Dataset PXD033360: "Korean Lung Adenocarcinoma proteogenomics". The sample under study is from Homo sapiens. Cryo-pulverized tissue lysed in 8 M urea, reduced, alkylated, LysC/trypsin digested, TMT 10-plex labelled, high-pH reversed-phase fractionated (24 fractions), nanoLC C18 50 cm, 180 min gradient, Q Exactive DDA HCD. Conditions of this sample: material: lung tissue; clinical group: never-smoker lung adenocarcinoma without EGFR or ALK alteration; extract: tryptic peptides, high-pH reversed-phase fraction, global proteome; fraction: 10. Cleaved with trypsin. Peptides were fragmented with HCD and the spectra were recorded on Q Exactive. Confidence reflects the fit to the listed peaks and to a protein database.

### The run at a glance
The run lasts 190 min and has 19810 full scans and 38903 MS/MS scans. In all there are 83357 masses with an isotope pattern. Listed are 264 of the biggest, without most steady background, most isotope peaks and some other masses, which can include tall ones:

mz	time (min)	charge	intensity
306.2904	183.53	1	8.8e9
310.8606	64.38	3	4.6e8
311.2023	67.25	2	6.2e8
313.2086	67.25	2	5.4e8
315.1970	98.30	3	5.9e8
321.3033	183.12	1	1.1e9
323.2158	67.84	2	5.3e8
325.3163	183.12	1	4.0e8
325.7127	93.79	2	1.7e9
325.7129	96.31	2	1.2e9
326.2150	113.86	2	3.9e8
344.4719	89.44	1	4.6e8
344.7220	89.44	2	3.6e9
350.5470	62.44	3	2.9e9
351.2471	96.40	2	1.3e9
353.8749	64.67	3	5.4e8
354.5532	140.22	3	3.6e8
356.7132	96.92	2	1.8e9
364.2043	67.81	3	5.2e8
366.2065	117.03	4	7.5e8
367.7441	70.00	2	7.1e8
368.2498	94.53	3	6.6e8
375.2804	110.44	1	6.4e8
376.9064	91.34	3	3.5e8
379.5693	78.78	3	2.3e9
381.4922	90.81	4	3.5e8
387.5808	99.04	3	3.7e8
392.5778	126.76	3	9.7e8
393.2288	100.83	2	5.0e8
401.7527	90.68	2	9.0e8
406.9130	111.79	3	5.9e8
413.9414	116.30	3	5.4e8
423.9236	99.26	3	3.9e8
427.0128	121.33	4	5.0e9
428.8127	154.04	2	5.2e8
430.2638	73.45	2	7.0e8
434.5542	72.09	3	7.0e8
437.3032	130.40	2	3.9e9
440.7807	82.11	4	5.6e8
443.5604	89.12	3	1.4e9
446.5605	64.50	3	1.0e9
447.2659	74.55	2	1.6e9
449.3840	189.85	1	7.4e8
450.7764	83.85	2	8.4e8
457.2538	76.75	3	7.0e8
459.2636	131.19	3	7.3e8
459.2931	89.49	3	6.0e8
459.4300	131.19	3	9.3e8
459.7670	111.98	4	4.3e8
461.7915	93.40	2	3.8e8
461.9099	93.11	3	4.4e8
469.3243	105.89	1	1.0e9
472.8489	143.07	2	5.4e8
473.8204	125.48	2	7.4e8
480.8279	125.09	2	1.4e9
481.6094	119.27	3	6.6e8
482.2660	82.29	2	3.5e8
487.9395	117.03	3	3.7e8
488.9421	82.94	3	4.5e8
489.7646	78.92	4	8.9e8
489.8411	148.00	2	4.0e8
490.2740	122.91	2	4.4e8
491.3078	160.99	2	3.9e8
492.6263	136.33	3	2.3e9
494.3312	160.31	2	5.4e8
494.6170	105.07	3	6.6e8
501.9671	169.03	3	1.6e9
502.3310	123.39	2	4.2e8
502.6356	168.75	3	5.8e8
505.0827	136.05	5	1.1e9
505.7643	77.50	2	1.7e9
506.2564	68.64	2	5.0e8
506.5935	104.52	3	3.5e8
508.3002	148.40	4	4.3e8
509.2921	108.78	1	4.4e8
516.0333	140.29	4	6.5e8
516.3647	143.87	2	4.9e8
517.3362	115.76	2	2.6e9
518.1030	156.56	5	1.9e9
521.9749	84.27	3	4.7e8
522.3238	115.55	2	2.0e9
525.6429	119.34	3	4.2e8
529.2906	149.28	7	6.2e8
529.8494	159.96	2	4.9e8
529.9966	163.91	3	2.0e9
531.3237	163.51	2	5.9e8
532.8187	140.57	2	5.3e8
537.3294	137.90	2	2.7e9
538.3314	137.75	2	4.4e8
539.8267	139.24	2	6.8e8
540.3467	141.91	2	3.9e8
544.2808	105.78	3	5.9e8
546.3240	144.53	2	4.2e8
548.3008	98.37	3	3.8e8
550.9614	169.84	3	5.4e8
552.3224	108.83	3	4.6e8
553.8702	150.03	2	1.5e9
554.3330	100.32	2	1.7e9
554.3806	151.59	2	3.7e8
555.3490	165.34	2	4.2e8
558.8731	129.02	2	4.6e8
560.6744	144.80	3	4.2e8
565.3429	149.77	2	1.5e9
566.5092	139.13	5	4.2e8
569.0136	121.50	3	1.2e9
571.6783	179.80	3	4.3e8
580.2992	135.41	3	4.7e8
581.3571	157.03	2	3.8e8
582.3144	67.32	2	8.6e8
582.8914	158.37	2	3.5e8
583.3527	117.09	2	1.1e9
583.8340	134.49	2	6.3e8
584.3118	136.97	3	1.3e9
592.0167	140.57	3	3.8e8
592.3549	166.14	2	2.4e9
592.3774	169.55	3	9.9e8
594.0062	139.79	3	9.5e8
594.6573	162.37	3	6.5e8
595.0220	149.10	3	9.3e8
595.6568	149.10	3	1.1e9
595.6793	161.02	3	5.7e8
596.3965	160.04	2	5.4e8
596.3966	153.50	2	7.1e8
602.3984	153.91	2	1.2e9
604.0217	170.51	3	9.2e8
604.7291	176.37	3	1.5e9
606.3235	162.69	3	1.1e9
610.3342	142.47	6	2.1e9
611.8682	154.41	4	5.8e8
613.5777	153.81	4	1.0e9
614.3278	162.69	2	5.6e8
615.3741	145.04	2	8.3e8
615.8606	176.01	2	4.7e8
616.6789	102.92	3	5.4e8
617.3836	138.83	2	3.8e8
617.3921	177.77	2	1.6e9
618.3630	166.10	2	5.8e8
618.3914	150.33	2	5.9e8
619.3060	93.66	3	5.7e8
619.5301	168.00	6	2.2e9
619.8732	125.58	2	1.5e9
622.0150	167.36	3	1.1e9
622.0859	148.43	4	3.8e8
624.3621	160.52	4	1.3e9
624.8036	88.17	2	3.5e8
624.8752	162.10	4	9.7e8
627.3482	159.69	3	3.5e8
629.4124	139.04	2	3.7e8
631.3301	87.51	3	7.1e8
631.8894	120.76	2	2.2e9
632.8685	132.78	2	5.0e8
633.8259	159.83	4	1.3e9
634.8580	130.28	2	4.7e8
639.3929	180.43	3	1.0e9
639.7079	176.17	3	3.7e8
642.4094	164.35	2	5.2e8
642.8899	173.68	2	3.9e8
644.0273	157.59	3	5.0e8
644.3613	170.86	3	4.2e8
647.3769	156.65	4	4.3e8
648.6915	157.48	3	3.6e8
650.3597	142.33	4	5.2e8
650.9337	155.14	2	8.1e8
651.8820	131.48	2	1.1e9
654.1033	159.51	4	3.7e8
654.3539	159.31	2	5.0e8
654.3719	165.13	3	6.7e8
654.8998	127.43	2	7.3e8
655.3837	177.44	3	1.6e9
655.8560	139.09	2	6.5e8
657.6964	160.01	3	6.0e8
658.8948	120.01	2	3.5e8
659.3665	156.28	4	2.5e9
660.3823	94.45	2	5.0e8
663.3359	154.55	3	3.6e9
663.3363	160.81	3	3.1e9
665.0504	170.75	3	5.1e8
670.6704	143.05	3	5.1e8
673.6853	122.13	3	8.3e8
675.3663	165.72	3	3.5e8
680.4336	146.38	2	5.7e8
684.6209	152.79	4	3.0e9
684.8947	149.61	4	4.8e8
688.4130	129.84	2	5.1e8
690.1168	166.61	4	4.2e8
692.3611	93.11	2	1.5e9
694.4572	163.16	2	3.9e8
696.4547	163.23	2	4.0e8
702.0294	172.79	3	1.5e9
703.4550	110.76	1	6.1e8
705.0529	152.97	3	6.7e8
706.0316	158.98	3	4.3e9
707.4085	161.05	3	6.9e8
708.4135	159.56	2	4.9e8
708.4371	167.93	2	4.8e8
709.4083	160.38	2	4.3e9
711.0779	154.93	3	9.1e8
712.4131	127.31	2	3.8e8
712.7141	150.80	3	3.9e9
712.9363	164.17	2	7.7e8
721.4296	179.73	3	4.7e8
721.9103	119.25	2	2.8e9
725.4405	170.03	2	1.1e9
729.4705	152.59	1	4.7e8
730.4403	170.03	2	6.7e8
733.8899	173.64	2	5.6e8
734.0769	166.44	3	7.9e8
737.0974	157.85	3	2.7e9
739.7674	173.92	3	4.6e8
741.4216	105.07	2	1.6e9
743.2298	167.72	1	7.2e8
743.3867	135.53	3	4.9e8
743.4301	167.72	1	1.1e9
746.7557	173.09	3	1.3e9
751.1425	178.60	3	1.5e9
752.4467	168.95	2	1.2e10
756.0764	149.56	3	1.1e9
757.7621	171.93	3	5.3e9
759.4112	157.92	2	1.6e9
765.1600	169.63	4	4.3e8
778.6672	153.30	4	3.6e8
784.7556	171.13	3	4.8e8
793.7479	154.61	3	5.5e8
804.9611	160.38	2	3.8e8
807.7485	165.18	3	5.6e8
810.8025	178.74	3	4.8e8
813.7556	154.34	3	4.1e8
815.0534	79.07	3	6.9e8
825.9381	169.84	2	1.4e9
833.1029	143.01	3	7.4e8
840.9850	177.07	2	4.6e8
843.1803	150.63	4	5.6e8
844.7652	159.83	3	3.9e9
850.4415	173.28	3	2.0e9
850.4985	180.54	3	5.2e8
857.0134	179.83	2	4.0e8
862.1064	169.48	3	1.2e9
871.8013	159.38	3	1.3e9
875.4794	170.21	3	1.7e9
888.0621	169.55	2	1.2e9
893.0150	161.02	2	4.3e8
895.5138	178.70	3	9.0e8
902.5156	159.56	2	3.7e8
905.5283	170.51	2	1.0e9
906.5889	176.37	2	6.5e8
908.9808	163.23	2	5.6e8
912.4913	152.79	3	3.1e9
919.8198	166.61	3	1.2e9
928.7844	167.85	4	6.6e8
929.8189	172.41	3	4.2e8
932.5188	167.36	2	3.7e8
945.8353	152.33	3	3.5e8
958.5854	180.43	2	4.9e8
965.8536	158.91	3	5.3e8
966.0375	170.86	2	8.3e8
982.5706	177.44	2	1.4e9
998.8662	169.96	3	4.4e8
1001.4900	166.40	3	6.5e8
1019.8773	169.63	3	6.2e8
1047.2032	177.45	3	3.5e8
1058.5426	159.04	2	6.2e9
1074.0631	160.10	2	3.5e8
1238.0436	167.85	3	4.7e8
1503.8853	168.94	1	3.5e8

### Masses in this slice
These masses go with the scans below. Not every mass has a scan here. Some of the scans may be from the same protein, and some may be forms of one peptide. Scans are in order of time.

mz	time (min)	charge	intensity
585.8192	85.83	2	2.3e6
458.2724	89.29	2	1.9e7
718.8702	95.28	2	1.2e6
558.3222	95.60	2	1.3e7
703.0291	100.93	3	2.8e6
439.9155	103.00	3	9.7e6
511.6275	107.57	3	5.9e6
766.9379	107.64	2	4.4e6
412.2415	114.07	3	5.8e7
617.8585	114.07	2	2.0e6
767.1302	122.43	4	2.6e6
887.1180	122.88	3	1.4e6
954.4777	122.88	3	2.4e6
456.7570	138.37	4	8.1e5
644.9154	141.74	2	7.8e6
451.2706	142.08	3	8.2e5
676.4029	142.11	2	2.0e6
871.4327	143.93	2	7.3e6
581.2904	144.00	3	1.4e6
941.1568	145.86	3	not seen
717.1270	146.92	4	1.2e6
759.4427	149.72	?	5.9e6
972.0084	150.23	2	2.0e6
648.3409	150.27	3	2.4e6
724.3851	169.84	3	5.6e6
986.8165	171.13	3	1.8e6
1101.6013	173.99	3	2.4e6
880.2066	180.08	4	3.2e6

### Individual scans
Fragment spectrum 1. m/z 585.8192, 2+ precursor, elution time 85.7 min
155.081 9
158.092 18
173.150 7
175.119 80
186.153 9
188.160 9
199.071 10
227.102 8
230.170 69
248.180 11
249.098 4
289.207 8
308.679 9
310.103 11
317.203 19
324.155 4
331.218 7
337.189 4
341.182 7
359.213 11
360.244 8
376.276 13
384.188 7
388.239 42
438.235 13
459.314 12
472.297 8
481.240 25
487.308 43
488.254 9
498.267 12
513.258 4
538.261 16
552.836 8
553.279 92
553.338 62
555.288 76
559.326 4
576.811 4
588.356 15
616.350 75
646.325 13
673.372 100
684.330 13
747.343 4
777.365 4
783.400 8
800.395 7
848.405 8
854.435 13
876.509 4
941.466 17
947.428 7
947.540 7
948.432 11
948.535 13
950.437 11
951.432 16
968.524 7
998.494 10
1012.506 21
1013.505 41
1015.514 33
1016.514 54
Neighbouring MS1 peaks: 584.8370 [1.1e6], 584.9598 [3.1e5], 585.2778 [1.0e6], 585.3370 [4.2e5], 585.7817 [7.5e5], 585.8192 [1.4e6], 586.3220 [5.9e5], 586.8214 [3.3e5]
Matches:
1. (+229.16)-SAVEGPPER (99%)
Fragment annotation:
- 673.372: b5
- 175.119: y1
- 555.288: y5
- 616.350: b4
- 230.170: whole tag
- 487.308: b3
- 388.239: b2
- 481.240: y4-NH3
- 317.203: b1
- 158.092: y1-NH3
- 538.261: y5-NH3
- 588.356: a4
- 854.435: y8
- 684.330: y6
- 459.314: a3
- 498.267: y4
- 155.081: internal GP
- 360.244: a2
- 783.400: y7
- 289.207: a1
- 227.102: internal PE
- 384.188: y3-NH3
- 576.811: prec-H2O^2+
- 324.155: internal PPE

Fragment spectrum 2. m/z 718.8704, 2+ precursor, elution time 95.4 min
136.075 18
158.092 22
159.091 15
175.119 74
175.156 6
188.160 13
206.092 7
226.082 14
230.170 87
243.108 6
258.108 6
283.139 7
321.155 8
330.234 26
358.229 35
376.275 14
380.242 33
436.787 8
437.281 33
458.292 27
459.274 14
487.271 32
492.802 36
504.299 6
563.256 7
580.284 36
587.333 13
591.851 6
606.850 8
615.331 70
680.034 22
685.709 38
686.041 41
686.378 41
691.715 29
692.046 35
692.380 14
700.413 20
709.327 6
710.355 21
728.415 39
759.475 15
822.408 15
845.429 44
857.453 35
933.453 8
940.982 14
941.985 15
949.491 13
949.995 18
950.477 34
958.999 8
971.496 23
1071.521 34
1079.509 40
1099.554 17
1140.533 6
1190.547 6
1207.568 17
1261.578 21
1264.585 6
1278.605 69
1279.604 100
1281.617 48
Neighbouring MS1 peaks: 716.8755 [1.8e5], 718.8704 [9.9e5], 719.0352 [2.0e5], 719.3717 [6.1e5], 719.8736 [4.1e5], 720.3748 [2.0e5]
Matches:
1. (+229.16)-QEQIENQYR (99%)
Fragment annotation:
- 230.170: whole tag
- 175.119: y1
- 615.331: b3
- 1079.509: y8
- 728.415: b4
- 580.284: y4
- 358.229: b1
- 857.453: b5
- 950.477: y7
- 487.271: b2
- 330.234: a1
- 971.496: b6
- 158.092: y1-NH3
- 710.355: prec-NH3^2+
- 136.075: imm. Y
- 1099.554: b7
- 822.408: y6
- 459.274: a2
- 587.333: a3
- 321.155: y2-NH3
- 563.256: y4-NH3
- 709.327: y5

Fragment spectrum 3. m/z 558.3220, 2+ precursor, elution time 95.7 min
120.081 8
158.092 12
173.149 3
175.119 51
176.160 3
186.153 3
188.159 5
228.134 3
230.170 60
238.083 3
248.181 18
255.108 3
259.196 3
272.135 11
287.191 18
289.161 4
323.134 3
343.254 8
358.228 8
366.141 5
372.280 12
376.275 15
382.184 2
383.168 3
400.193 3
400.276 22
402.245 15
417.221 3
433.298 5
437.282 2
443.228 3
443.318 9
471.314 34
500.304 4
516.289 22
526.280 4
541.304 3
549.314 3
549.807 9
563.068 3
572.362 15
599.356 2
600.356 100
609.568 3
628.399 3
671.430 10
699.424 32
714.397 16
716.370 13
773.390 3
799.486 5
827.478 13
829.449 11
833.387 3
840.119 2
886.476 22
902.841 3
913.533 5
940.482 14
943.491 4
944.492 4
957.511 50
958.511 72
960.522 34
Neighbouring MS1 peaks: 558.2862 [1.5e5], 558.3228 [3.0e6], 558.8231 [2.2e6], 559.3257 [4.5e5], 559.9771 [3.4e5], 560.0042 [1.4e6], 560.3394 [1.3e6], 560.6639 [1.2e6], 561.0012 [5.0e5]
Matches:
1. (+229.16)-GLAEVQNR (99%)
Fragment annotation:
- 600.356: b4
- 230.170: whole tag
- 175.119: y1
- 471.314: b3
- 699.424: b5
- 516.289: y4
- 400.276: b2
- 287.191: b1
- 572.362: a4
- 716.370: y6
- 827.478: b6
- 158.092: y1-NH3
- 372.280: a2
- 272.135: y2-NH3
- 829.449: y7
- 671.430: a5
- 443.318: a3
- 549.807: prec-NH3^2+
- 799.486: a6
- 289.161: y2
- 417.221: y3
- 259.196: a1
- 228.134: internal VQ
- 549.314: prec-H2O^2+
- 400.193: y3-NH3

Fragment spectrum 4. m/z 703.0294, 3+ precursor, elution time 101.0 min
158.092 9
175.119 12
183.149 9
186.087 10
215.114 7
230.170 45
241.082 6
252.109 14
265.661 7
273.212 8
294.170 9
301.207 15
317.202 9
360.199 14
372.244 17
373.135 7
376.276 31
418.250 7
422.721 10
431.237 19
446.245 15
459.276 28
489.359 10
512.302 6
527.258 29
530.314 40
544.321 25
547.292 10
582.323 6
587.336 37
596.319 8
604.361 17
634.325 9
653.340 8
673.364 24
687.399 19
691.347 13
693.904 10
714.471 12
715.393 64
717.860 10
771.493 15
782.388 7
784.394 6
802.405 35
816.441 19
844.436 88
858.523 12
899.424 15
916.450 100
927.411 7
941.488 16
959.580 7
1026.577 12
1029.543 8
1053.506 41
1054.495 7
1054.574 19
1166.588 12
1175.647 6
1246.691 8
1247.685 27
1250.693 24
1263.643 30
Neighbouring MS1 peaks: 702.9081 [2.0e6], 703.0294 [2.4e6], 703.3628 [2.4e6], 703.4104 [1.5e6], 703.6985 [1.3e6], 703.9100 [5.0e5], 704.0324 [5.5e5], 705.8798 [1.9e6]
Matches:
1. (+229.16)-AASAGQEPLHNEELAGAGR (99%)
Fragment annotation:
- 916.450: y9
- 844.436: b7
- 715.393: b6
- 230.170: whole tag
- 1053.506: y10
- 530.314: b4
- 587.336: b5
- 802.405: y8
- 1263.643: y12
- 527.258: y10^2+
- 459.276: b3
- 544.321: y6
- 673.364: y7
- 687.399: a6
- 816.441: a7
- 1054.574: b9
- 431.237: y5
- 372.244: b2
- 941.488: b8
- 301.207: b1
- 899.424: y9-NH3
- 252.109: internal HN
- 360.199: y4
- 1026.577: a9
- 1166.588: y11
- 175.119: y1
- 186.087: internal GQ
- 717.860: b12^2+
- 158.092: y1-NH3
- 596.319: b10^2+
- 273.212: a1
- 653.340: b11^2+
- 215.114: y2-NH3
- 782.388: b13^2+
- 373.135: internal NEE
- 784.394: y8-H2O
- 512.302: b4-H2O

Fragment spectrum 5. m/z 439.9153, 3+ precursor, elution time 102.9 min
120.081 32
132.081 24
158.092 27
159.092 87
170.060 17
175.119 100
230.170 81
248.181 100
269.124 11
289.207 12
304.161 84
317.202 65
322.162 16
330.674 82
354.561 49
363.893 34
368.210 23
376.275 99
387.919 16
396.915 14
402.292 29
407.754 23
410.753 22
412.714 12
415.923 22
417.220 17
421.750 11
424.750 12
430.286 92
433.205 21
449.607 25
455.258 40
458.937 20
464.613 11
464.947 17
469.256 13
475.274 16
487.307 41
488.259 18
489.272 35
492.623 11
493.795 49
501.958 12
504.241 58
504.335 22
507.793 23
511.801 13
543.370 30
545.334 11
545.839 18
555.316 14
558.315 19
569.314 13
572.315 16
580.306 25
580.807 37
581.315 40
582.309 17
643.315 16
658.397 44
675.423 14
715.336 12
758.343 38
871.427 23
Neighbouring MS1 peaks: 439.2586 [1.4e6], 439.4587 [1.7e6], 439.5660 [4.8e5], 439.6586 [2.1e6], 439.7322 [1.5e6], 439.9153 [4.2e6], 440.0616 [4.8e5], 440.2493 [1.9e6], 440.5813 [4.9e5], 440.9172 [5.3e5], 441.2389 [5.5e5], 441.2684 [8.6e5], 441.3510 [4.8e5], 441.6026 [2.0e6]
Matches:
1. (+229.16)-SLLDRAEER (99%)
Fragment annotation:
- 175.119: y1
- 430.286: b2
- 304.161: y2
- 330.674: y5^2+
- 230.170: whole tag
- 317.202: b1
- 504.241: y4
- 658.397: b4
- 758.343: y6-NH3
- 543.370: b3
- 402.292: a2
- 158.092: y1-NH3
- 871.427: y7-NH3
- 507.793: b7^2+
- 407.754: b5^2+
- 433.205: y3
- 643.315: y5-NH3
- 322.162: y5-NH3^2+
- 572.315: b8^2+
- 289.207: a1

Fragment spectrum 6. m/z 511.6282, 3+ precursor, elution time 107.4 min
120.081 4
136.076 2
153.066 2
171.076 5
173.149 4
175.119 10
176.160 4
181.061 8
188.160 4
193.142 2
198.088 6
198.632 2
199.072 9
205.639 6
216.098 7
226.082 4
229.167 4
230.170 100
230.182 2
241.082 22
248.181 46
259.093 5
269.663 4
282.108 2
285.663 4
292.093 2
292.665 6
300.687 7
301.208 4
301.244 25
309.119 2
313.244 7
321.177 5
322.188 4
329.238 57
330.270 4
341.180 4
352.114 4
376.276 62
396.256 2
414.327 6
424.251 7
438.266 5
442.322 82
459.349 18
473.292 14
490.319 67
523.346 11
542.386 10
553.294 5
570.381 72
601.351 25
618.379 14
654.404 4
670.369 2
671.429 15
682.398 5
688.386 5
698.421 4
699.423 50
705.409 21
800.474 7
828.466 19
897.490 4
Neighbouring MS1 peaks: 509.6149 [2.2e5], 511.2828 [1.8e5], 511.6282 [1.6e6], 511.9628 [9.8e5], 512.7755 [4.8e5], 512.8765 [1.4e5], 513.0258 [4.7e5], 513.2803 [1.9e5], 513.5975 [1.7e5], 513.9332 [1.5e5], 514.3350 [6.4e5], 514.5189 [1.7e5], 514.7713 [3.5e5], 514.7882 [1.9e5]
Matches:
1. (+229.16)-VLQEESQNK(+229.16) (99%)
Fragment annotation:
- 230.170: whole tag
- 442.322: b2
- 570.381: b3
- 490.319: y2
- 376.276: y1
- 329.238: b1
- 699.423: b4
- 601.351: y3-NH3
- 301.244: a1
- 241.082: internal EE-H2O
- 705.409: y4
- 828.466: b5
- 671.429: a4
- 618.379: y3
- 473.292: y2-NH3
- 542.386: a3
- 216.098: internal SQ
- 800.474: a5
- 414.327: a2
- 198.088: internal SQ-H2O
- 682.398: b4-NH3
- 688.386: y4-NH3
- 259.093: internal EE
- 897.490: b6-H2O

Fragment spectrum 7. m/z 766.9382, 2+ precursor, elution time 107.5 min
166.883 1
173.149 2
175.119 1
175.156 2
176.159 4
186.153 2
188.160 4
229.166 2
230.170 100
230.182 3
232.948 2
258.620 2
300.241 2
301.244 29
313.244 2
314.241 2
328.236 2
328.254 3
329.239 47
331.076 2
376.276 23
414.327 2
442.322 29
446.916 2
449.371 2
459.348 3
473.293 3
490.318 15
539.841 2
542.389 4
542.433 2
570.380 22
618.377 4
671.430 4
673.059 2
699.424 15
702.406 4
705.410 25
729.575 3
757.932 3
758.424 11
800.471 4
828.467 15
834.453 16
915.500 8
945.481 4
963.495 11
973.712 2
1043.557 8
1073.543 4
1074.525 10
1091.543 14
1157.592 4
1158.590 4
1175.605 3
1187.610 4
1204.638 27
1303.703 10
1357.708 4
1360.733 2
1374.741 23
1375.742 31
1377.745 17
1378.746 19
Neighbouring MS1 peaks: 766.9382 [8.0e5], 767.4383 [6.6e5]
The same neutral mass as scan 6, at another charge and at about the same time. Shared peaks include scan 6's b2, b3, b4, b5, y1, y2, y3 and y4.
Matches:
1. (+229.16)-VLQEESQNK(+229.16) (99%)
Fragment annotation:
- 230.170: whole tag
- 329.239: b1
- 442.322: b2
- 301.244: a1
- 1204.638: y8
- 705.410: y4
- 376.276: y1
- 570.380: b3
- 834.453: y5
- 490.318: y2
- 828.467: b5
- 699.424: b4
- 1091.543: y7
- 758.424: prec-NH3^2+
- 963.495: y6
- 1074.525: y7-NH3
- 1043.557: b7
- 915.500: b6
- 1158.590: b8 isotope
- 618.377: y3
- 1157.592: b8
- 945.481: y6-H2O
- 671.430: a4
- 1187.610: y8-NH3
- 800.471: a5
- 542.389: a3
- 1073.543: y7-H2O
- 757.932: prec-H2O^2+
- 473.293: y2-NH3
- 414.327: a2

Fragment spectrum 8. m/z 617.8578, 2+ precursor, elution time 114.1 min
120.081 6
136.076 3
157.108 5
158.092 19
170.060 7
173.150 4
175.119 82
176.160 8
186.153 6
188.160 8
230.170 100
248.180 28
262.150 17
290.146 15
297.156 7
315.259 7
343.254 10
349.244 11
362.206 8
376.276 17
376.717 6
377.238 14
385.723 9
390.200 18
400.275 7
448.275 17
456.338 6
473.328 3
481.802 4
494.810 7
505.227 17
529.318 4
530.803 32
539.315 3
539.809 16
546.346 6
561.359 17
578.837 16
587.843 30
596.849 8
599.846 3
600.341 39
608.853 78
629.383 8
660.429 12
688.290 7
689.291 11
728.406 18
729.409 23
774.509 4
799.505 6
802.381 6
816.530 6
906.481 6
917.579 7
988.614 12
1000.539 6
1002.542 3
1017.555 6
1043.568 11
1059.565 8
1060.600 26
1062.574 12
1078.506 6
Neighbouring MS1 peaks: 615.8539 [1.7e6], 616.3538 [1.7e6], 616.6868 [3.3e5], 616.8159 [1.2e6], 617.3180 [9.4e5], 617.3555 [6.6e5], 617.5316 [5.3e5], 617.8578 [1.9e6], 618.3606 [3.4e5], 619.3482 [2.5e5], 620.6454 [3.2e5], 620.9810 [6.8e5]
Matches:
1. (+229.16)-FALVREDR (99%)
Fragment annotation:
- 230.170: whole tag
- 175.119: y1
- 608.853: prec-H2O^2+
- 530.803: b7^2+
- 1060.600: b7
- 158.092: y1-NH3
- 448.275: b2
- 561.359: b3
- 290.146: y2
- 377.238: b1
- 660.429: b4
- 1043.568: b7-NH3
- 349.244: a1
- 799.505: b5-NH3
- 816.530: b5
- 120.081: imm. F
- 157.108: y1-H2O

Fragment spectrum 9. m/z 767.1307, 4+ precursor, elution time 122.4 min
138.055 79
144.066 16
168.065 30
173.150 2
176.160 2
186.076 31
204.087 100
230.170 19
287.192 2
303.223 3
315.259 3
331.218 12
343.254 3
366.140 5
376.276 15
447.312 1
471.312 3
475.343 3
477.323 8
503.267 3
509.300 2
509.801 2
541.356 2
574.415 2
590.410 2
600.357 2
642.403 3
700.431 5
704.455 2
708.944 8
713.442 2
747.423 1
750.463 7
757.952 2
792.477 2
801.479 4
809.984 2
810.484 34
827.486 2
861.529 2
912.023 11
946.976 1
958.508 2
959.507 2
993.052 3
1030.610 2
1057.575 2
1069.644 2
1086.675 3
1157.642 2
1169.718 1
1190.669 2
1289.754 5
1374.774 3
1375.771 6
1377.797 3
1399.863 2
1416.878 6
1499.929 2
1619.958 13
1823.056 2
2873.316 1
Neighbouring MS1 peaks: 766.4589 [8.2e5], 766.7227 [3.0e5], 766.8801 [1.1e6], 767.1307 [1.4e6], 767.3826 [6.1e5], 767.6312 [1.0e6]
Matches:
1. (+229.16)-TPLTANITK(+229.16) plus an N-glycan near 1648 Da; its composition is open, taking the precursor as the M+1 isotope peak (90%)
Fragment annotation:
- 204.087: oxonium HexNAc
- 138.055: oxonium HexNAc fragment
- 810.484: Y1^2+
- 186.076: oxonium HexNAc-H2O
- 168.065: oxonium HexNAc-2H2O
- 230.170: whole tag
- 144.066: oxonium HexNAc fragment
- 376.276: y1
- 1619.958: Y1
- 331.218: b1
- 912.023: Y2^2+
- 477.323: y2
- 708.944: Y0^2+
- 1416.878: Y0
- 366.140: oxonium HexHexNAc
- 993.052: Y3^2+
- 1086.675: y8
- 303.223: a1
- 642.403: b4
- 590.410: y3
- 287.192: y3-NH3^2+
- 541.356: b3
- 1823.056: Y2
- 827.486: b6
- 713.442: b5
- 704.455: y4
- 1069.644: y8-NH3

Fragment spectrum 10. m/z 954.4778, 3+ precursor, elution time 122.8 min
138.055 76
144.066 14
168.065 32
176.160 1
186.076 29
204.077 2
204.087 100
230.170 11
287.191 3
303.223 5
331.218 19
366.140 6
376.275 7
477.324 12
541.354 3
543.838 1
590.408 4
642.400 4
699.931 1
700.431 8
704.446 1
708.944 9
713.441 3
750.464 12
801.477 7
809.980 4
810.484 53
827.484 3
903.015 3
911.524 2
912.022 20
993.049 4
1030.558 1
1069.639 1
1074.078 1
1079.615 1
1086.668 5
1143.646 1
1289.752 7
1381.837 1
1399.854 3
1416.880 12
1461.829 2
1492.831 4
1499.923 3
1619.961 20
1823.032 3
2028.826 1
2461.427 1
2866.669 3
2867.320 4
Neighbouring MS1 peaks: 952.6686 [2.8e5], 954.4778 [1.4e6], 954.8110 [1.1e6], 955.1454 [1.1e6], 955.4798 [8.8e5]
Matches:
1. (+229.16)-TPLTANITK(+229.16) carrying about 1445 Da of N-glycan of unsettled composition (90%)
Fragment annotation:
- 204.087: oxonium HexNAc
- 138.055: oxonium HexNAc fragment
- 810.484: Y1^2+
- 168.065: oxonium HexNAc-2H2O
- 186.076: oxonium HexNAc-H2O
- 912.022: Y2^2+
- 1619.961: Y1
- 331.218: b1
- 144.066: oxonium HexNAc fragment
- 1416.880: Y0
- 477.324: y2
- 230.170: whole tag
- 708.944: Y0^2+
- 376.275: y1
- 366.140: oxonium HexHexNAc
- 1086.668: y8
- 303.223: a1
- 642.400: b4
- 993.049: Y3^2+
- 590.408: y3
- 287.191: y3-NH3^2+
- 827.484: b6
- 713.441: b5
- 1823.032: Y2
- 541.354: b3
- 1069.639: y8-NH3
- 1074.078: Y4^2+
- 704.446: y4
- 543.838: y8^2+

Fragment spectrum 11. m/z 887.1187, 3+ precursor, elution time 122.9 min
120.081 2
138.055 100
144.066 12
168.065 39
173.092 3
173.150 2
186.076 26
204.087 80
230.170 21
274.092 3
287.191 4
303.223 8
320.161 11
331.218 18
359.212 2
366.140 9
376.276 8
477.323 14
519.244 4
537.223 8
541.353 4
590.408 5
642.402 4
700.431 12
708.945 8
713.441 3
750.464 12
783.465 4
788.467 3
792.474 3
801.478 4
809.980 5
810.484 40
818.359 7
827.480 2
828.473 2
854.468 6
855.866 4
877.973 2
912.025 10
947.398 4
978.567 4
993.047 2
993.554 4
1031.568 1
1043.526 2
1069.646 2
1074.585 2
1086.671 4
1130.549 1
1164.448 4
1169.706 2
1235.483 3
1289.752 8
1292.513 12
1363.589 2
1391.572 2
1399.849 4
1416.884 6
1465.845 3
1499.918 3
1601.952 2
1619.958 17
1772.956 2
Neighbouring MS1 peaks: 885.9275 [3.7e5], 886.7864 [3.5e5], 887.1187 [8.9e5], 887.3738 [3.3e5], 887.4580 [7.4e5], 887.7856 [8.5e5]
Matches:
1. (+229.16)-TPLTANITK(+229.16) plus an N-glycan near 1241 Da; its composition is open, taking the precursor as the M+1 isotope peak (90%)
Fragment annotation:
- 138.055: oxonium HexNAc fragment
- 204.087: oxonium HexNAc
- 810.484: Y1^2+
- 168.065: oxonium HexNAc-2H2O
- 186.076: oxonium HexNAc-H2O
- 230.170: whole tag
- 331.218: b1
- 1619.958: Y1
- 477.323: y2
- 144.066: oxonium HexNAc fragment
- 912.025: Y2^2+
- 366.140: oxonium HexHexNAc
- 376.276: y1
- 708.945: Y0^2+
- 303.223: a1
- 1416.884: Y0
- 590.408: y3
- 1086.671: y8
- 642.402: b4
- 541.353: b3
- 287.191: y3-NH3^2+
- 173.092: internal TA
- 713.441: b5
- 827.480: b6
- 993.047: Y3^2+
- 1069.646: y8-NH3

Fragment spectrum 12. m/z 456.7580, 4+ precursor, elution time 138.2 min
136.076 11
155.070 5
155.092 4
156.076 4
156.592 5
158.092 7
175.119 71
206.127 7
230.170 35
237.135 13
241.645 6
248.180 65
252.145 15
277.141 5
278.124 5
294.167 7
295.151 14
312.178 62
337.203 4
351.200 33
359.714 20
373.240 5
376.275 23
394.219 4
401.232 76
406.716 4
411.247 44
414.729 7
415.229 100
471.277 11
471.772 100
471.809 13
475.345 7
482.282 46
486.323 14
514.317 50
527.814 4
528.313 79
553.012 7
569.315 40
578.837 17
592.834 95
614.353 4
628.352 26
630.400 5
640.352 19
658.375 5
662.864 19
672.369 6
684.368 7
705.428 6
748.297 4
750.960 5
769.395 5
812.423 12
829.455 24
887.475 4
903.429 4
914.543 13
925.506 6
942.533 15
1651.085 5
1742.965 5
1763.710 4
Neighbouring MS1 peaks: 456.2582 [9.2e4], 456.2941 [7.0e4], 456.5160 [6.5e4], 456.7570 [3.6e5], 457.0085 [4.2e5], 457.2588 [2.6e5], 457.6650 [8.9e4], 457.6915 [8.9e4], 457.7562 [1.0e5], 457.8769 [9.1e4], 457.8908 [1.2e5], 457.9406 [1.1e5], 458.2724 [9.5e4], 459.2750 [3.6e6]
Matches:
1. (+229.16)-RWEQLLEASAVHR (99%)
Fragment annotation:
- 471.772: b5^2+
- 415.229: b4^2+
- 592.834: b7^2+
- 528.313: b6^2+
- 175.119: y1
- 312.178: y2
- 482.282: y4
- 411.247: y3
- 569.315: y5
- 230.170: whole tag
- 351.200: b3^2+
- 628.352: b8^2+
- 829.455: b4
- 662.864: b9-H2O^2+
- 640.352: y6
- 942.533: b5
- 295.151: y2-NH3
- 237.135: internal VH
- 914.543: a5
- 812.423: b4-NH3
- 158.092: y1-NH3
- 294.167: y2-H2O
- 206.127: y3^2+
- 684.368: b3-NH3
- 241.645: y4^2+
- 925.506: b5-NH3
- 156.592: y2^2+
- 769.395: y7
- 394.219: y3-NH3
- 406.716: b4-NH3^2+

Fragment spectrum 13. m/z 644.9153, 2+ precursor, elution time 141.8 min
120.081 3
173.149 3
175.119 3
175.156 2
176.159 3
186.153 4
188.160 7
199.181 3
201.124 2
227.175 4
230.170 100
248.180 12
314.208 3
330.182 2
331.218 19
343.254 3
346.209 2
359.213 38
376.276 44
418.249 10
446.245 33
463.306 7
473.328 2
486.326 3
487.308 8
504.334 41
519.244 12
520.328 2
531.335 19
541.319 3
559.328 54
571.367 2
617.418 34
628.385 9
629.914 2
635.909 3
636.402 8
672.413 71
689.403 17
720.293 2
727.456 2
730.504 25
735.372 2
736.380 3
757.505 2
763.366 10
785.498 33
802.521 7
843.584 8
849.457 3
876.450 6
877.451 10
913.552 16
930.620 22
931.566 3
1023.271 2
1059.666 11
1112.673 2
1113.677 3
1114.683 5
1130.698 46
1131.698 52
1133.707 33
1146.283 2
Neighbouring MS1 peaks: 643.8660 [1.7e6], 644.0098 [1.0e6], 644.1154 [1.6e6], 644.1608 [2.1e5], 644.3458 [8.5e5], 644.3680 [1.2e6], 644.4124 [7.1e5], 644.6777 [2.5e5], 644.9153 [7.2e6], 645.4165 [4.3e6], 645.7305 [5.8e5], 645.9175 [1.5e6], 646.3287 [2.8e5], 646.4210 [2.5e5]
Matches:
1. (+229.16)-ESLLLQK(+229.16) (99%)
Fragment annotation:
- 230.170: whole tag
- 672.413: b4
- 559.328: b3
- 376.276: y1
- 504.334: y2
- 359.213: b1
- 617.418: y3
- 446.245: b2
- 785.498: b5
- 730.504: y4
- 930.620: y6
- 531.335: a3
- 331.218: a1
- 913.552: b6
- 418.249: a2
- 843.584: y5
- 636.402: prec-NH3^2+
- 487.308: y2-NH3
- 227.175: internal LL
- 314.208: internal SLL
- 635.909: prec-H2O^2+
- 541.319: b3-H2O
- 486.326: y2-H2O
- 199.181: internal LL-CO
- 201.124: internal SL
- 757.505: a5

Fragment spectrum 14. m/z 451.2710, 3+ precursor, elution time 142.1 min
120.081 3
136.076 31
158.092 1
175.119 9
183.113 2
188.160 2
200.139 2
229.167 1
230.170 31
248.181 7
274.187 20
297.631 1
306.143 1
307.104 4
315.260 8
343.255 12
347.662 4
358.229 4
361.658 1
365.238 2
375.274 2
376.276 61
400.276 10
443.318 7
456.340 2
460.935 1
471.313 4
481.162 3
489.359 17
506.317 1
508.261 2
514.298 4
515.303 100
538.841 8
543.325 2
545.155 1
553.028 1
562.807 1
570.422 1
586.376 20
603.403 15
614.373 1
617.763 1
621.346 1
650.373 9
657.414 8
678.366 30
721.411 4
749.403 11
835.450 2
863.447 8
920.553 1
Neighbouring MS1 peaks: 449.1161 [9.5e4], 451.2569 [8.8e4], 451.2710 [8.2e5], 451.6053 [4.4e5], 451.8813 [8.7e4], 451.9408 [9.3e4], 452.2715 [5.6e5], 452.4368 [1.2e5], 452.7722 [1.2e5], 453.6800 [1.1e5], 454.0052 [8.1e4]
Matches:
1. (+229.16)-LGDYANLK(+229.16) (99%)
Fragment annotation:
- 515.303: b3
- 376.276: y1
- 136.076: imm. Y
- 230.170: whole tag
- 678.366: b4
- 586.376: y3-NH3
- 489.359: y2
- 603.403: y3
- 343.255: b1
- 749.403: b5
- 400.276: b2
- 650.373: a4
- 863.447: b6
- 315.260: a1
- 657.414: y4-NH3
- 721.411: a5
- 835.450: a6

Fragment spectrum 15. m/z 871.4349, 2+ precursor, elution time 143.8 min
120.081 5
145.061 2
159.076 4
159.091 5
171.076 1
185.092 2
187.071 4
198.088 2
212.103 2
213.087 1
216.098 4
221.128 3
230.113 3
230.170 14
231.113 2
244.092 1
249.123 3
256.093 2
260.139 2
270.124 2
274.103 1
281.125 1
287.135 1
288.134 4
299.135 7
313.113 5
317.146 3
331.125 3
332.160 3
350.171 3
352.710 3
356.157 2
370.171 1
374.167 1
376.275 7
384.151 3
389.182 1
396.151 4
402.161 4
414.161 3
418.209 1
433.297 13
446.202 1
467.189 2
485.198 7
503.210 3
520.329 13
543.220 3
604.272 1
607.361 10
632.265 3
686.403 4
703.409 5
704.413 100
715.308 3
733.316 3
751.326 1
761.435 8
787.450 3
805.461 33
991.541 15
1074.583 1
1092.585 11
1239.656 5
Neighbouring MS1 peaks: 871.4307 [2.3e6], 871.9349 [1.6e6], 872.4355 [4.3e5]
Matches:
1. DASGATFTWTPSSGK(+229.16) (99%)
Fragment annotation:
- 704.413: y5
- 805.461: y6
- 991.541: y7
- 230.170: whole tag
- 520.329: y3
- 433.297: y2
- 1092.585: y8
- 607.361: y4
- 376.275: y1
- 485.198: b6-H2O
- 159.091: imm. W
- 1239.656: y9
- 120.081: imm. F
- 313.113: b4-H2O
- 402.161: b5
- 288.134: internal TW
- 686.403: y5-H2O
- 187.071: b2
- 159.076: a2
- 216.098: internal ASG
- 221.128: internal TF-CO
- 249.123: internal TF
- 384.151: b5-H2O
- 331.125: b4
- 733.316: b8-H2O
- 632.265: b7-H2O
- 787.450: y6-H2O
- 350.171: internal TFT
- 332.160: internal TFT-H2O
- 230.113: internal GAT
- 317.146: internal SGAT
- 503.210: b6
- 270.124: internal TW-H2O
- 185.092: internal PS
- 256.093: b3-H2O
- 260.139: internal TW-CO
- 198.088: internal ASG-H2O
- 231.113: internal TF-H2O
- 145.061: internal SG
- 212.103: internal GAT-H2O
- 287.135: internal ASGA
- 389.182: internal TWT
- 751.326: b8
- 274.103: b3
- 1074.583: y8-H2O
- 374.167: a5

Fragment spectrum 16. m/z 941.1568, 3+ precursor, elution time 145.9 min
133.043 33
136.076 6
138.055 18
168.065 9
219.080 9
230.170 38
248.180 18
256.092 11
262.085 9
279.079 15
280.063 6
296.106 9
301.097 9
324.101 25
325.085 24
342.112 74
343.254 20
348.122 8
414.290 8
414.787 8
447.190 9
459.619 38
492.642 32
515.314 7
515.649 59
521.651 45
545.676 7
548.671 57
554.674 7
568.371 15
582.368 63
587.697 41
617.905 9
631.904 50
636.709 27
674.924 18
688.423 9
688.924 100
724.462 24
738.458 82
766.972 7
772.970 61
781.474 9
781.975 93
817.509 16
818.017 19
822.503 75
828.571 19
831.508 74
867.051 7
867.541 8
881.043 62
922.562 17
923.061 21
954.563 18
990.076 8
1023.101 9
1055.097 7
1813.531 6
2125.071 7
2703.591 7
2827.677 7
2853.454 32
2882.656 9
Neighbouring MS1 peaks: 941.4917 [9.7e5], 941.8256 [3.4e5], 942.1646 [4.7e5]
Matches:
1. (+229.16)-LAGK(+229.16)PTHVNVSVVM(+15.99)AEVDGTC(+57.02)Y (99%)
Fragment annotation:
- 688.924: b9^2+
- 781.975: b11^2+
- 738.458: b10^2+
- 822.503: b12-H2O^2+
- 831.508: b12^2+
- 342.112: y2
- 582.368: b7^2+
- 881.043: b13^2+
- 772.970: b11-H2O^2+
- 631.904: b8^2+
- 230.170: whole tag
- 133.043: imm. C(cam)
- 324.101: y2-H2O
- 343.254: b1
- 828.571: b4
- 954.563: b14^2+
- 447.190: internal VM(+15.99)AE
- 262.085: internal TC(+57.02)
- 219.080: internal M(+15.99)A
- 414.787: b4^2+
- 990.076: b15^2+
- 414.290: b2
- 348.122: internal M(+15.99)AE
- 136.076: imm. Y

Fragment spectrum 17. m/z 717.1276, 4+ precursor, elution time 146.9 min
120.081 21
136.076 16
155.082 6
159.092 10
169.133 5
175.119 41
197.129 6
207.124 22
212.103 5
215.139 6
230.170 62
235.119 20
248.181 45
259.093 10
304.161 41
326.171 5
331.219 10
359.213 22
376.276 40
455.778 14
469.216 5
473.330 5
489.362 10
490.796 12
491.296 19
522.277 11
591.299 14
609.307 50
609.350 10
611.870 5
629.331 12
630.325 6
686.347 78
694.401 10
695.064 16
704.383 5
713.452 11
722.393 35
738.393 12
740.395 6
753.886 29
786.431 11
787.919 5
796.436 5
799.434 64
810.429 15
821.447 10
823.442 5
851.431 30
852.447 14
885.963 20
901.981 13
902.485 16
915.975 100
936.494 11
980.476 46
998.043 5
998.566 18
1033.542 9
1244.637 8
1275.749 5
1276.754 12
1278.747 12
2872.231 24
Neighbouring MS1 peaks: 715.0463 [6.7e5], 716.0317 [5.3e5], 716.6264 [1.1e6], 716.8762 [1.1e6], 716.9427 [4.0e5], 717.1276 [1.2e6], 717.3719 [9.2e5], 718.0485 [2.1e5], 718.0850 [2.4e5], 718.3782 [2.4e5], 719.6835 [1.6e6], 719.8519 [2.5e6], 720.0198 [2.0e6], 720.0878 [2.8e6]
Matches:
1. (+229.16)-EYSIEEIEAGRIPNPHLGPVEER with an M+2 precursor (99%)
Fragment annotation:
- 915.975: b14^2+
- 686.347: y6
- 799.434: y7
- 230.170: whole tag
- 609.307: b3
- 980.476: b6
- 304.161: y2
- 175.119: y1
- 722.393: b4
- 851.431: b5
- 753.886: b11^2+
- 359.213: b1
- 207.124: internal PH-CO
- 235.119: internal PH
- 885.963: y16^2+
- 136.076: imm. Y
- 810.429: b12^2+
- 591.299: b3-H2O
- 629.331: y5
- 936.494: y8
- 522.277: b2
- 821.447: y15^2+
- 331.219: a1
- 259.093: internal EE
- 694.401: a4
- 1033.542: y9
- 1244.637: y11
- 155.082: internal GP
- 197.129: internal PV
- 326.171: internal PVE
- 704.383: b4-H2O
- 823.442: a5
- 212.103: internal PN
- 169.133: internal PV-CO

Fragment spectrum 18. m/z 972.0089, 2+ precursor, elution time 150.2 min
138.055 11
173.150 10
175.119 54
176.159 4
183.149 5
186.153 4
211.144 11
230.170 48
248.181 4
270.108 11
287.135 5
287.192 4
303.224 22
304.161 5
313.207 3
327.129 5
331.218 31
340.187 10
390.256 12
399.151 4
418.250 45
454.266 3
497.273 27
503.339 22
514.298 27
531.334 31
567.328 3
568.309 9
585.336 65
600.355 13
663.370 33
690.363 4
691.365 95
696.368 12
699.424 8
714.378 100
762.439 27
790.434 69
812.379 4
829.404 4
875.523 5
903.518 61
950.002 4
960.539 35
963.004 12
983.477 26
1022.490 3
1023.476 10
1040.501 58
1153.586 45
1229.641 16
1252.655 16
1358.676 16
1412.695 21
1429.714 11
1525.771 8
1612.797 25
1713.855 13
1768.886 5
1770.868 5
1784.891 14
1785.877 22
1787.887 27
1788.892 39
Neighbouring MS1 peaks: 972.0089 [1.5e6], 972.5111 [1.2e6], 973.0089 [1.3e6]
Matches:
1. (+229.16)-TSLC(+57.02)VLGPGDEAPLER (99%)
Fragment annotation:
- 714.378: y6
- 691.365: b4
- 790.434: b5
- 585.336: y5
- 903.518: b6
- 1040.501: y10
- 175.119: y1
- 230.170: whole tag
- 418.250: b2
- 1153.586: y11
- 960.539: b7
- 663.370: a4
- 331.218: b1
- 531.334: b3
- 497.273: y4-NH3
- 514.298: y4
- 762.439: a5
- 983.477: y9
- 1612.797: y15
- 303.224: a1
- 503.339: a3
- 1412.695: y13
- 1252.655: y12
- 1229.641: b10
- 1358.676: b11
- 963.004: prec-H2O^2+
- 696.368: y6-H2O
- 390.256: a2
- 270.108: internal PGD
- 211.144: internal PL
- 1429.714: b12
- 340.187: internal PLE
- 1023.476: y10-NH3
- 568.309: y5-NH3
- 1525.771: y14
- 183.149: internal PL-CO
- 287.135: y2-NH3
- 304.161: y2
- 327.129: internal GPGD
- 875.523: a6
- 1768.886: b15
- 399.151: internal PGDE
- 829.404: y7
- 812.379: y7-NH3
- 567.328: y5-H2O
- 1022.490: y10-H2O

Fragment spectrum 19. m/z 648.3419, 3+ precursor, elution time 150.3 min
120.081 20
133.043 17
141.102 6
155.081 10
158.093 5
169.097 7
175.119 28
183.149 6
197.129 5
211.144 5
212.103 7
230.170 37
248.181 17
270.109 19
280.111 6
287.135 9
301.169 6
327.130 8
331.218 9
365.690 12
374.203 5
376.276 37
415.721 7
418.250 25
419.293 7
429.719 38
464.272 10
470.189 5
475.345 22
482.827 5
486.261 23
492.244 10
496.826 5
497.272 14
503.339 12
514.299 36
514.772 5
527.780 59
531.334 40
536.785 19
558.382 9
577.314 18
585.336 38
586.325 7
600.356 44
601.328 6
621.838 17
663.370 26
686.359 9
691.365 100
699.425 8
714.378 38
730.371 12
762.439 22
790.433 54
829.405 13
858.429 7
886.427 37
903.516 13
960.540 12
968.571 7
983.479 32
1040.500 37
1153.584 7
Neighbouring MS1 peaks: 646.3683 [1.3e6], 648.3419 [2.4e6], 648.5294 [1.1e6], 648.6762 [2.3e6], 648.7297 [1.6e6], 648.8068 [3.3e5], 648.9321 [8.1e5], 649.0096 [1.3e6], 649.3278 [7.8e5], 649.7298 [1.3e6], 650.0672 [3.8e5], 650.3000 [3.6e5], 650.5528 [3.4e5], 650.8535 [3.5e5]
Same neutral mass as scan 18, in a different charge state and at about the same time. The peaks in common include scan 18's y1, y4, y5, y6, y7, y9, y10 and y11.
Matches:
1. (+229.16)-TSLC(+57.02)VLGPGDEAPLER (99%)
Fragment annotation:
- 691.365: b4
- 790.433: b5
- 531.334: b3
- 714.378: y6
- 585.336: y5
- 230.170: whole tag
- 886.427: y8
- 1040.500: y10
- 514.299: y4
- 983.479: y9
- 175.119: y1
- 663.370: a4
- 418.250: b2
- 762.439: a5
- 270.109: internal PGD
- 133.043: imm. C(cam)
- 497.272: y4-NH3
- 903.516: b6
- 829.405: y7
- 960.540: b7
- 503.339: a3
- 492.244: y9^2+
- 155.081: internal GP
- 287.135: y2-NH3
- 331.218: b1
- 327.130: internal GPGD
- 212.103: internal GPG
- 1153.584: y11
- 169.097: internal AP
- 141.102: internal AP-CO
- 183.149: internal PL-CO
- 470.189: internal PGDEA
- 211.144: internal PL
- 158.093: y1-NH3

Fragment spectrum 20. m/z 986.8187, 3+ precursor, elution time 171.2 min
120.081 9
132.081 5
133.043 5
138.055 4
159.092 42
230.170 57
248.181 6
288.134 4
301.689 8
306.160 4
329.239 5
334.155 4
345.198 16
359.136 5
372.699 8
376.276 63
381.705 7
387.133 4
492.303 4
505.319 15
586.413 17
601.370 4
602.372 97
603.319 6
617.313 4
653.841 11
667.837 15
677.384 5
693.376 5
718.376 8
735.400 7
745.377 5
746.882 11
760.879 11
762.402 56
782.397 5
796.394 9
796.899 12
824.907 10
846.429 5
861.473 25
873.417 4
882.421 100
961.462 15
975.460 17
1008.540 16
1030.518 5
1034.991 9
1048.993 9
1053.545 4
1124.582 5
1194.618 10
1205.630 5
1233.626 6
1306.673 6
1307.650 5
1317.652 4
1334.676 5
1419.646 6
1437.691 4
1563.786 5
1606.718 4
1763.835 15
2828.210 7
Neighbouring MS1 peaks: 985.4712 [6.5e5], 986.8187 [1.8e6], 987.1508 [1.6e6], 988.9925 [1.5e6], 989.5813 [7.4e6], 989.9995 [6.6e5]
Matches:
1. (+229.16)-DSFRPSAGWTWAGDWFVC(+57.02)PEK(+229.16) with an M+1 precursor (99%)
Fragment annotation:
- 882.421: b14^2+
- 602.372: y3
- 376.276: y1
- 230.170: whole tag
- 762.402: y4
- 159.092: imm. W
- 861.473: y5
- 975.460: b15^2+
- 345.198: b1
- 1008.540: y6
- 667.837: b10^2+
- 1763.835: b14
- 505.319: y2
- 796.899: b12^2+ isotope
- 760.879: b11^2+
- 1194.618: y7
- 824.907: b13^2+
- 1048.993: b16^2+
- 796.394: b12^2+
- 120.081: imm. F
- 372.699: y4-H2O^2+
- 718.376: b4-NH3
- 301.689: y3^2+
- 381.705: y4^2+
- 735.400: b4
- 1233.626: b9
- 1306.673: a10
- 359.136: internal GDW
- 745.377: y4-NH3
- 133.043: imm. C(cam)
- 1205.630: a9
- 1030.518: b8-NH3
- 1334.676: b10
- 387.133: internal C(+57.02)PE
- 873.417: b14-H2O^2+
- 1317.652: b10-NH3
- 617.313: b9^2+
- 334.155: internal WF
- 288.134: internal WT
- 306.160: internal WF-CO

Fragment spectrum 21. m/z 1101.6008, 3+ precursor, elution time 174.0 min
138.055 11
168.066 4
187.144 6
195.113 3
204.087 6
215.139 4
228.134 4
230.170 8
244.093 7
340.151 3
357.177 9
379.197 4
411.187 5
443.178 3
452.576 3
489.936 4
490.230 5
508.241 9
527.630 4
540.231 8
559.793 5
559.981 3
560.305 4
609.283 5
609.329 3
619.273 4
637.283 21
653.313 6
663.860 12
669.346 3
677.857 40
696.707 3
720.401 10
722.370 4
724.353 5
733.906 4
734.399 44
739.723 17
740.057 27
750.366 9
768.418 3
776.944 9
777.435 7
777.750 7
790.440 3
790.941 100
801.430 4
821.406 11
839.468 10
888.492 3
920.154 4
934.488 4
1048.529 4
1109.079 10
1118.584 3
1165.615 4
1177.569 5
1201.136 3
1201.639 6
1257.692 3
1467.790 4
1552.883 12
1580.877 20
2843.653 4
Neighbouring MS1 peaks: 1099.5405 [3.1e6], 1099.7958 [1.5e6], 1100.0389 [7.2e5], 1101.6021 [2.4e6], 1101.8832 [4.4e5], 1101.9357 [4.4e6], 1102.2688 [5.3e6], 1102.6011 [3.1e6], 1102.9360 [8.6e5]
Matches:
1. (+229.16)-SGNTFRPEVHLLPPPSEELALNELVTLT (90%)
Fragment annotation:
- 790.941: b12^2+
- 734.399: b11^2+
- 677.857: b10^2+
- 637.283: internal PPPSEE
- 1580.877: b12
- 1552.883: a12
- 839.468: b13^2+
- 1109.079: b18^2+
- 508.241: internal PPPSE
- 357.177: internal LNE
- 540.231: internal PPSEE
- 230.170: whole tag
- 244.093: internal NE
- 653.313: internal PPSEEL
- 1201.639: b20^2+ isotope
- 559.793: b8^2+
- 411.187: internal PPSE
- 215.139: y2-H2O
- 379.197: internal PPPS
- 1165.615: b19^2+
- 1467.790: b11
- 228.134: internal LN
- 609.329: b9^2+
- 669.346: b10-NH3^2+
- 443.178: internal PSEE
- 1201.136: b20^2+
- 195.113: internal PP
- 1257.692: b21^2+
- 1118.584: b8

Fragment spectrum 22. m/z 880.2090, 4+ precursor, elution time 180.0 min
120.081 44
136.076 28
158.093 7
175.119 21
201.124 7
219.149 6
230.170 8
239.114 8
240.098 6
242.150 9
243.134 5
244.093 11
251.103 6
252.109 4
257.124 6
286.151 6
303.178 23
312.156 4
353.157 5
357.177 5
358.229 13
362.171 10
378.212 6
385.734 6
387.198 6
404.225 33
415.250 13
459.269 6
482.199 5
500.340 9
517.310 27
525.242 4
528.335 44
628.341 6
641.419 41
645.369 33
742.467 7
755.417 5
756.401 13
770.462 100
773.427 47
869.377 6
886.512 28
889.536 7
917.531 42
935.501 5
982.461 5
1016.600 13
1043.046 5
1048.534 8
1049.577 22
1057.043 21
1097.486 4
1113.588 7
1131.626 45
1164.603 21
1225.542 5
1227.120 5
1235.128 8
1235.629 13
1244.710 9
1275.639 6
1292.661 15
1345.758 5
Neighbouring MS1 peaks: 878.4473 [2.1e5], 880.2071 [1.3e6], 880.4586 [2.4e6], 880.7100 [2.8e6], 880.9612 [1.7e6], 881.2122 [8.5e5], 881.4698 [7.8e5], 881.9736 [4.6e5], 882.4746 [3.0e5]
Matches:
1. (+229.16)-QGLLEFVDITATNHTNEIQDYLQQLTGAR (99%)
Fragment annotation:
- 770.462: b5
- 773.427: y7
- 1131.626: b8
- 120.081: imm. F
- 528.335: b3
- 917.531: b6
- 641.419: b4
- 645.369: y6
- 404.225: y4
- 886.512: y8
- 136.076: imm. Y
- 517.310: y5
- 303.178: y3
- 1049.577: y9
- 1057.043: b17^2+
- 175.119: y1
- 1164.603: y10
- 1292.661: y11
- 1235.629: b20^2+ isotope
- 415.250: b2
- 756.401: y7-NH3
- 358.229: b1
- 1016.600: b7
- 244.093: internal NE
- 362.171: internal FVD
- 500.340: a3
- 242.150: internal IQ
- 1244.710: b9
- 1048.534: b17-NH3^2+
- 230.170: whole tag
- 1235.128: b20^2+
- 239.114: internal HT
- 742.467: a5
- 1113.588: b18^2+
- 889.536: a6
- 158.093: y1-NH3
- 387.198: y4-NH3
- 378.212: y7-H2O^2+
- 628.341: y6-NH3
- 1275.639: y11-NH3
- 286.151: y3-NH3
- 257.124: internal QQ
- 755.417: y7-H2O
- 353.157: internal TNH
- 482.199: internal HTNE
- 243.134: internal LE
- 935.501: b15^2+
- 357.177: internal NEI
- 1345.758: b10
- 252.109: internal NH

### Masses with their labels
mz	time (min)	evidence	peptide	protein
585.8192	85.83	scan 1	(+229.16)-SAVEGPPER	Immunoglobulin alpha-2 heavy chain (P0DOX2)
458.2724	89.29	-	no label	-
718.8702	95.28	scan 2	(+229.16)-QEQIENQYR	SPTA1
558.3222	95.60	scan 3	(+229.16)-GLAEVQNR	SPTA1
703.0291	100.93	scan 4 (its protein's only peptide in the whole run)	(+229.16)-AASAGQEPLHNEELAGAGR	DDRGK1 (rests on one peptide)
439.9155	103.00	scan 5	(+229.16)-SLLDRAEER	SPTA1
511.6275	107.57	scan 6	(+229.16)-VLQEESQNK(+229.16)	SPTA1
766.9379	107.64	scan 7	(+229.16)-VLQEESQNK(+229.16)	SPTA1
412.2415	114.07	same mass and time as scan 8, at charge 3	(+229.16)-FALVREDR	A1BG
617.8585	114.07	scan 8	(+229.16)-FALVREDR	A1BG
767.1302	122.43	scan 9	(+229.16)-TPLTANITK(+229.16) plus an N-glycan near 1648 Da; its composition is open, taking the precursor as the M+1 isotope peak	Immunoglobulin alpha-2 heavy chain (P0DOX2) (or a close relative)
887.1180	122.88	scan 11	(+229.16)-TPLTANITK(+229.16) plus an N-glycan near 1241 Da; its composition is open, taking the precursor as the M+1 isotope peak	Immunoglobulin alpha-2 heavy chain (P0DOX2) (or a close relative)
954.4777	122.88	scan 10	(+229.16)-TPLTANITK(+229.16), glycosylated (about 1445 Da of glycan, composition uncertain)	Immunoglobulin alpha-2 heavy chain (P0DOX2) (or a close relative)
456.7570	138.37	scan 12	(+229.16)-RWEQLLEASAVHR	SPTA1
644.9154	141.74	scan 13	(+229.16)-ESLLLQK(+229.16)	SPTA1
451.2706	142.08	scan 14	(+229.16)-LGDYANLK(+229.16)	SPTA1
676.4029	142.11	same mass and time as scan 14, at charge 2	(+229.16)-LGDYANLK(+229.16)	SPTA1
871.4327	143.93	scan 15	DASGATFTWTPSSGK(+229.16)	Immunoglobulin alpha-2 heavy chain (P0DOX2) (or a close relative)
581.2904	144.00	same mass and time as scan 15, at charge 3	DASGATFTWTPSSGK(+229.16)	Immunoglobulin alpha-2 heavy chain (P0DOX2) (or a close relative)
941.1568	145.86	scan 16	(+229.16)-LAGK(+229.16)PTHVNVSVVM(+15.99)AEVDGTC(+57.02)Y	a variant or close relative of Immunoglobulin alpha-2 heavy chain (P0DOX2)
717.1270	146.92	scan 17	(+229.16)-EYSIEEIEAGRIPNPHLGPVEER with an M+2 precursor	DYSF
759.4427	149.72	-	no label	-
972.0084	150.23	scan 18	(+229.16)-TSLC(+57.02)VLGPGDEAPLER	DYSF
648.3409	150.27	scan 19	(+229.16)-TSLC(+57.02)VLGPGDEAPLER	DYSF
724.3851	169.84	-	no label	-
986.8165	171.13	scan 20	(+229.16)-DSFRPSAGWTWAGDWFVC(+57.02)PEK(+229.16) with an M+1 precursor	DYSF
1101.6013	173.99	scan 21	(+229.16)-SGNTFRPEVHLLPPPSEELALNELVTLT	Immunoglobulin alpha-2 heavy chain (P0DOX2) (or a close relative)
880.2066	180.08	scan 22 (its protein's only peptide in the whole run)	(+229.16)-QGLLEFVDITATNHTNEIQDYLQQLTGAR	GLRX (rests on one peptide)

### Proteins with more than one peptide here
- Scans 1, 9, 10, 11, 15, 16 and 21: 5 peptides of Immunoglobulin alpha-2 heavy chain (P0DOX2) or of its close relatives.
- Scans 2, 3, 5, 6, 7, 12, 13 and 14: 7 peptides of Spectrin alpha chain, erythrocytic 1 (SPTA1, P02549). These scans cover residues 580-586, 718-725, 1057-1074, 1496-1503, 1889-1897 and 2016-2028 of its 2419 residues.
- Scans 17, 18, 19 and 20: 3 peptides of Dysferlin (DYSF, O75923). These scans cover residues 339-354, 916-936 and 1727-1749 of its 2080 residues.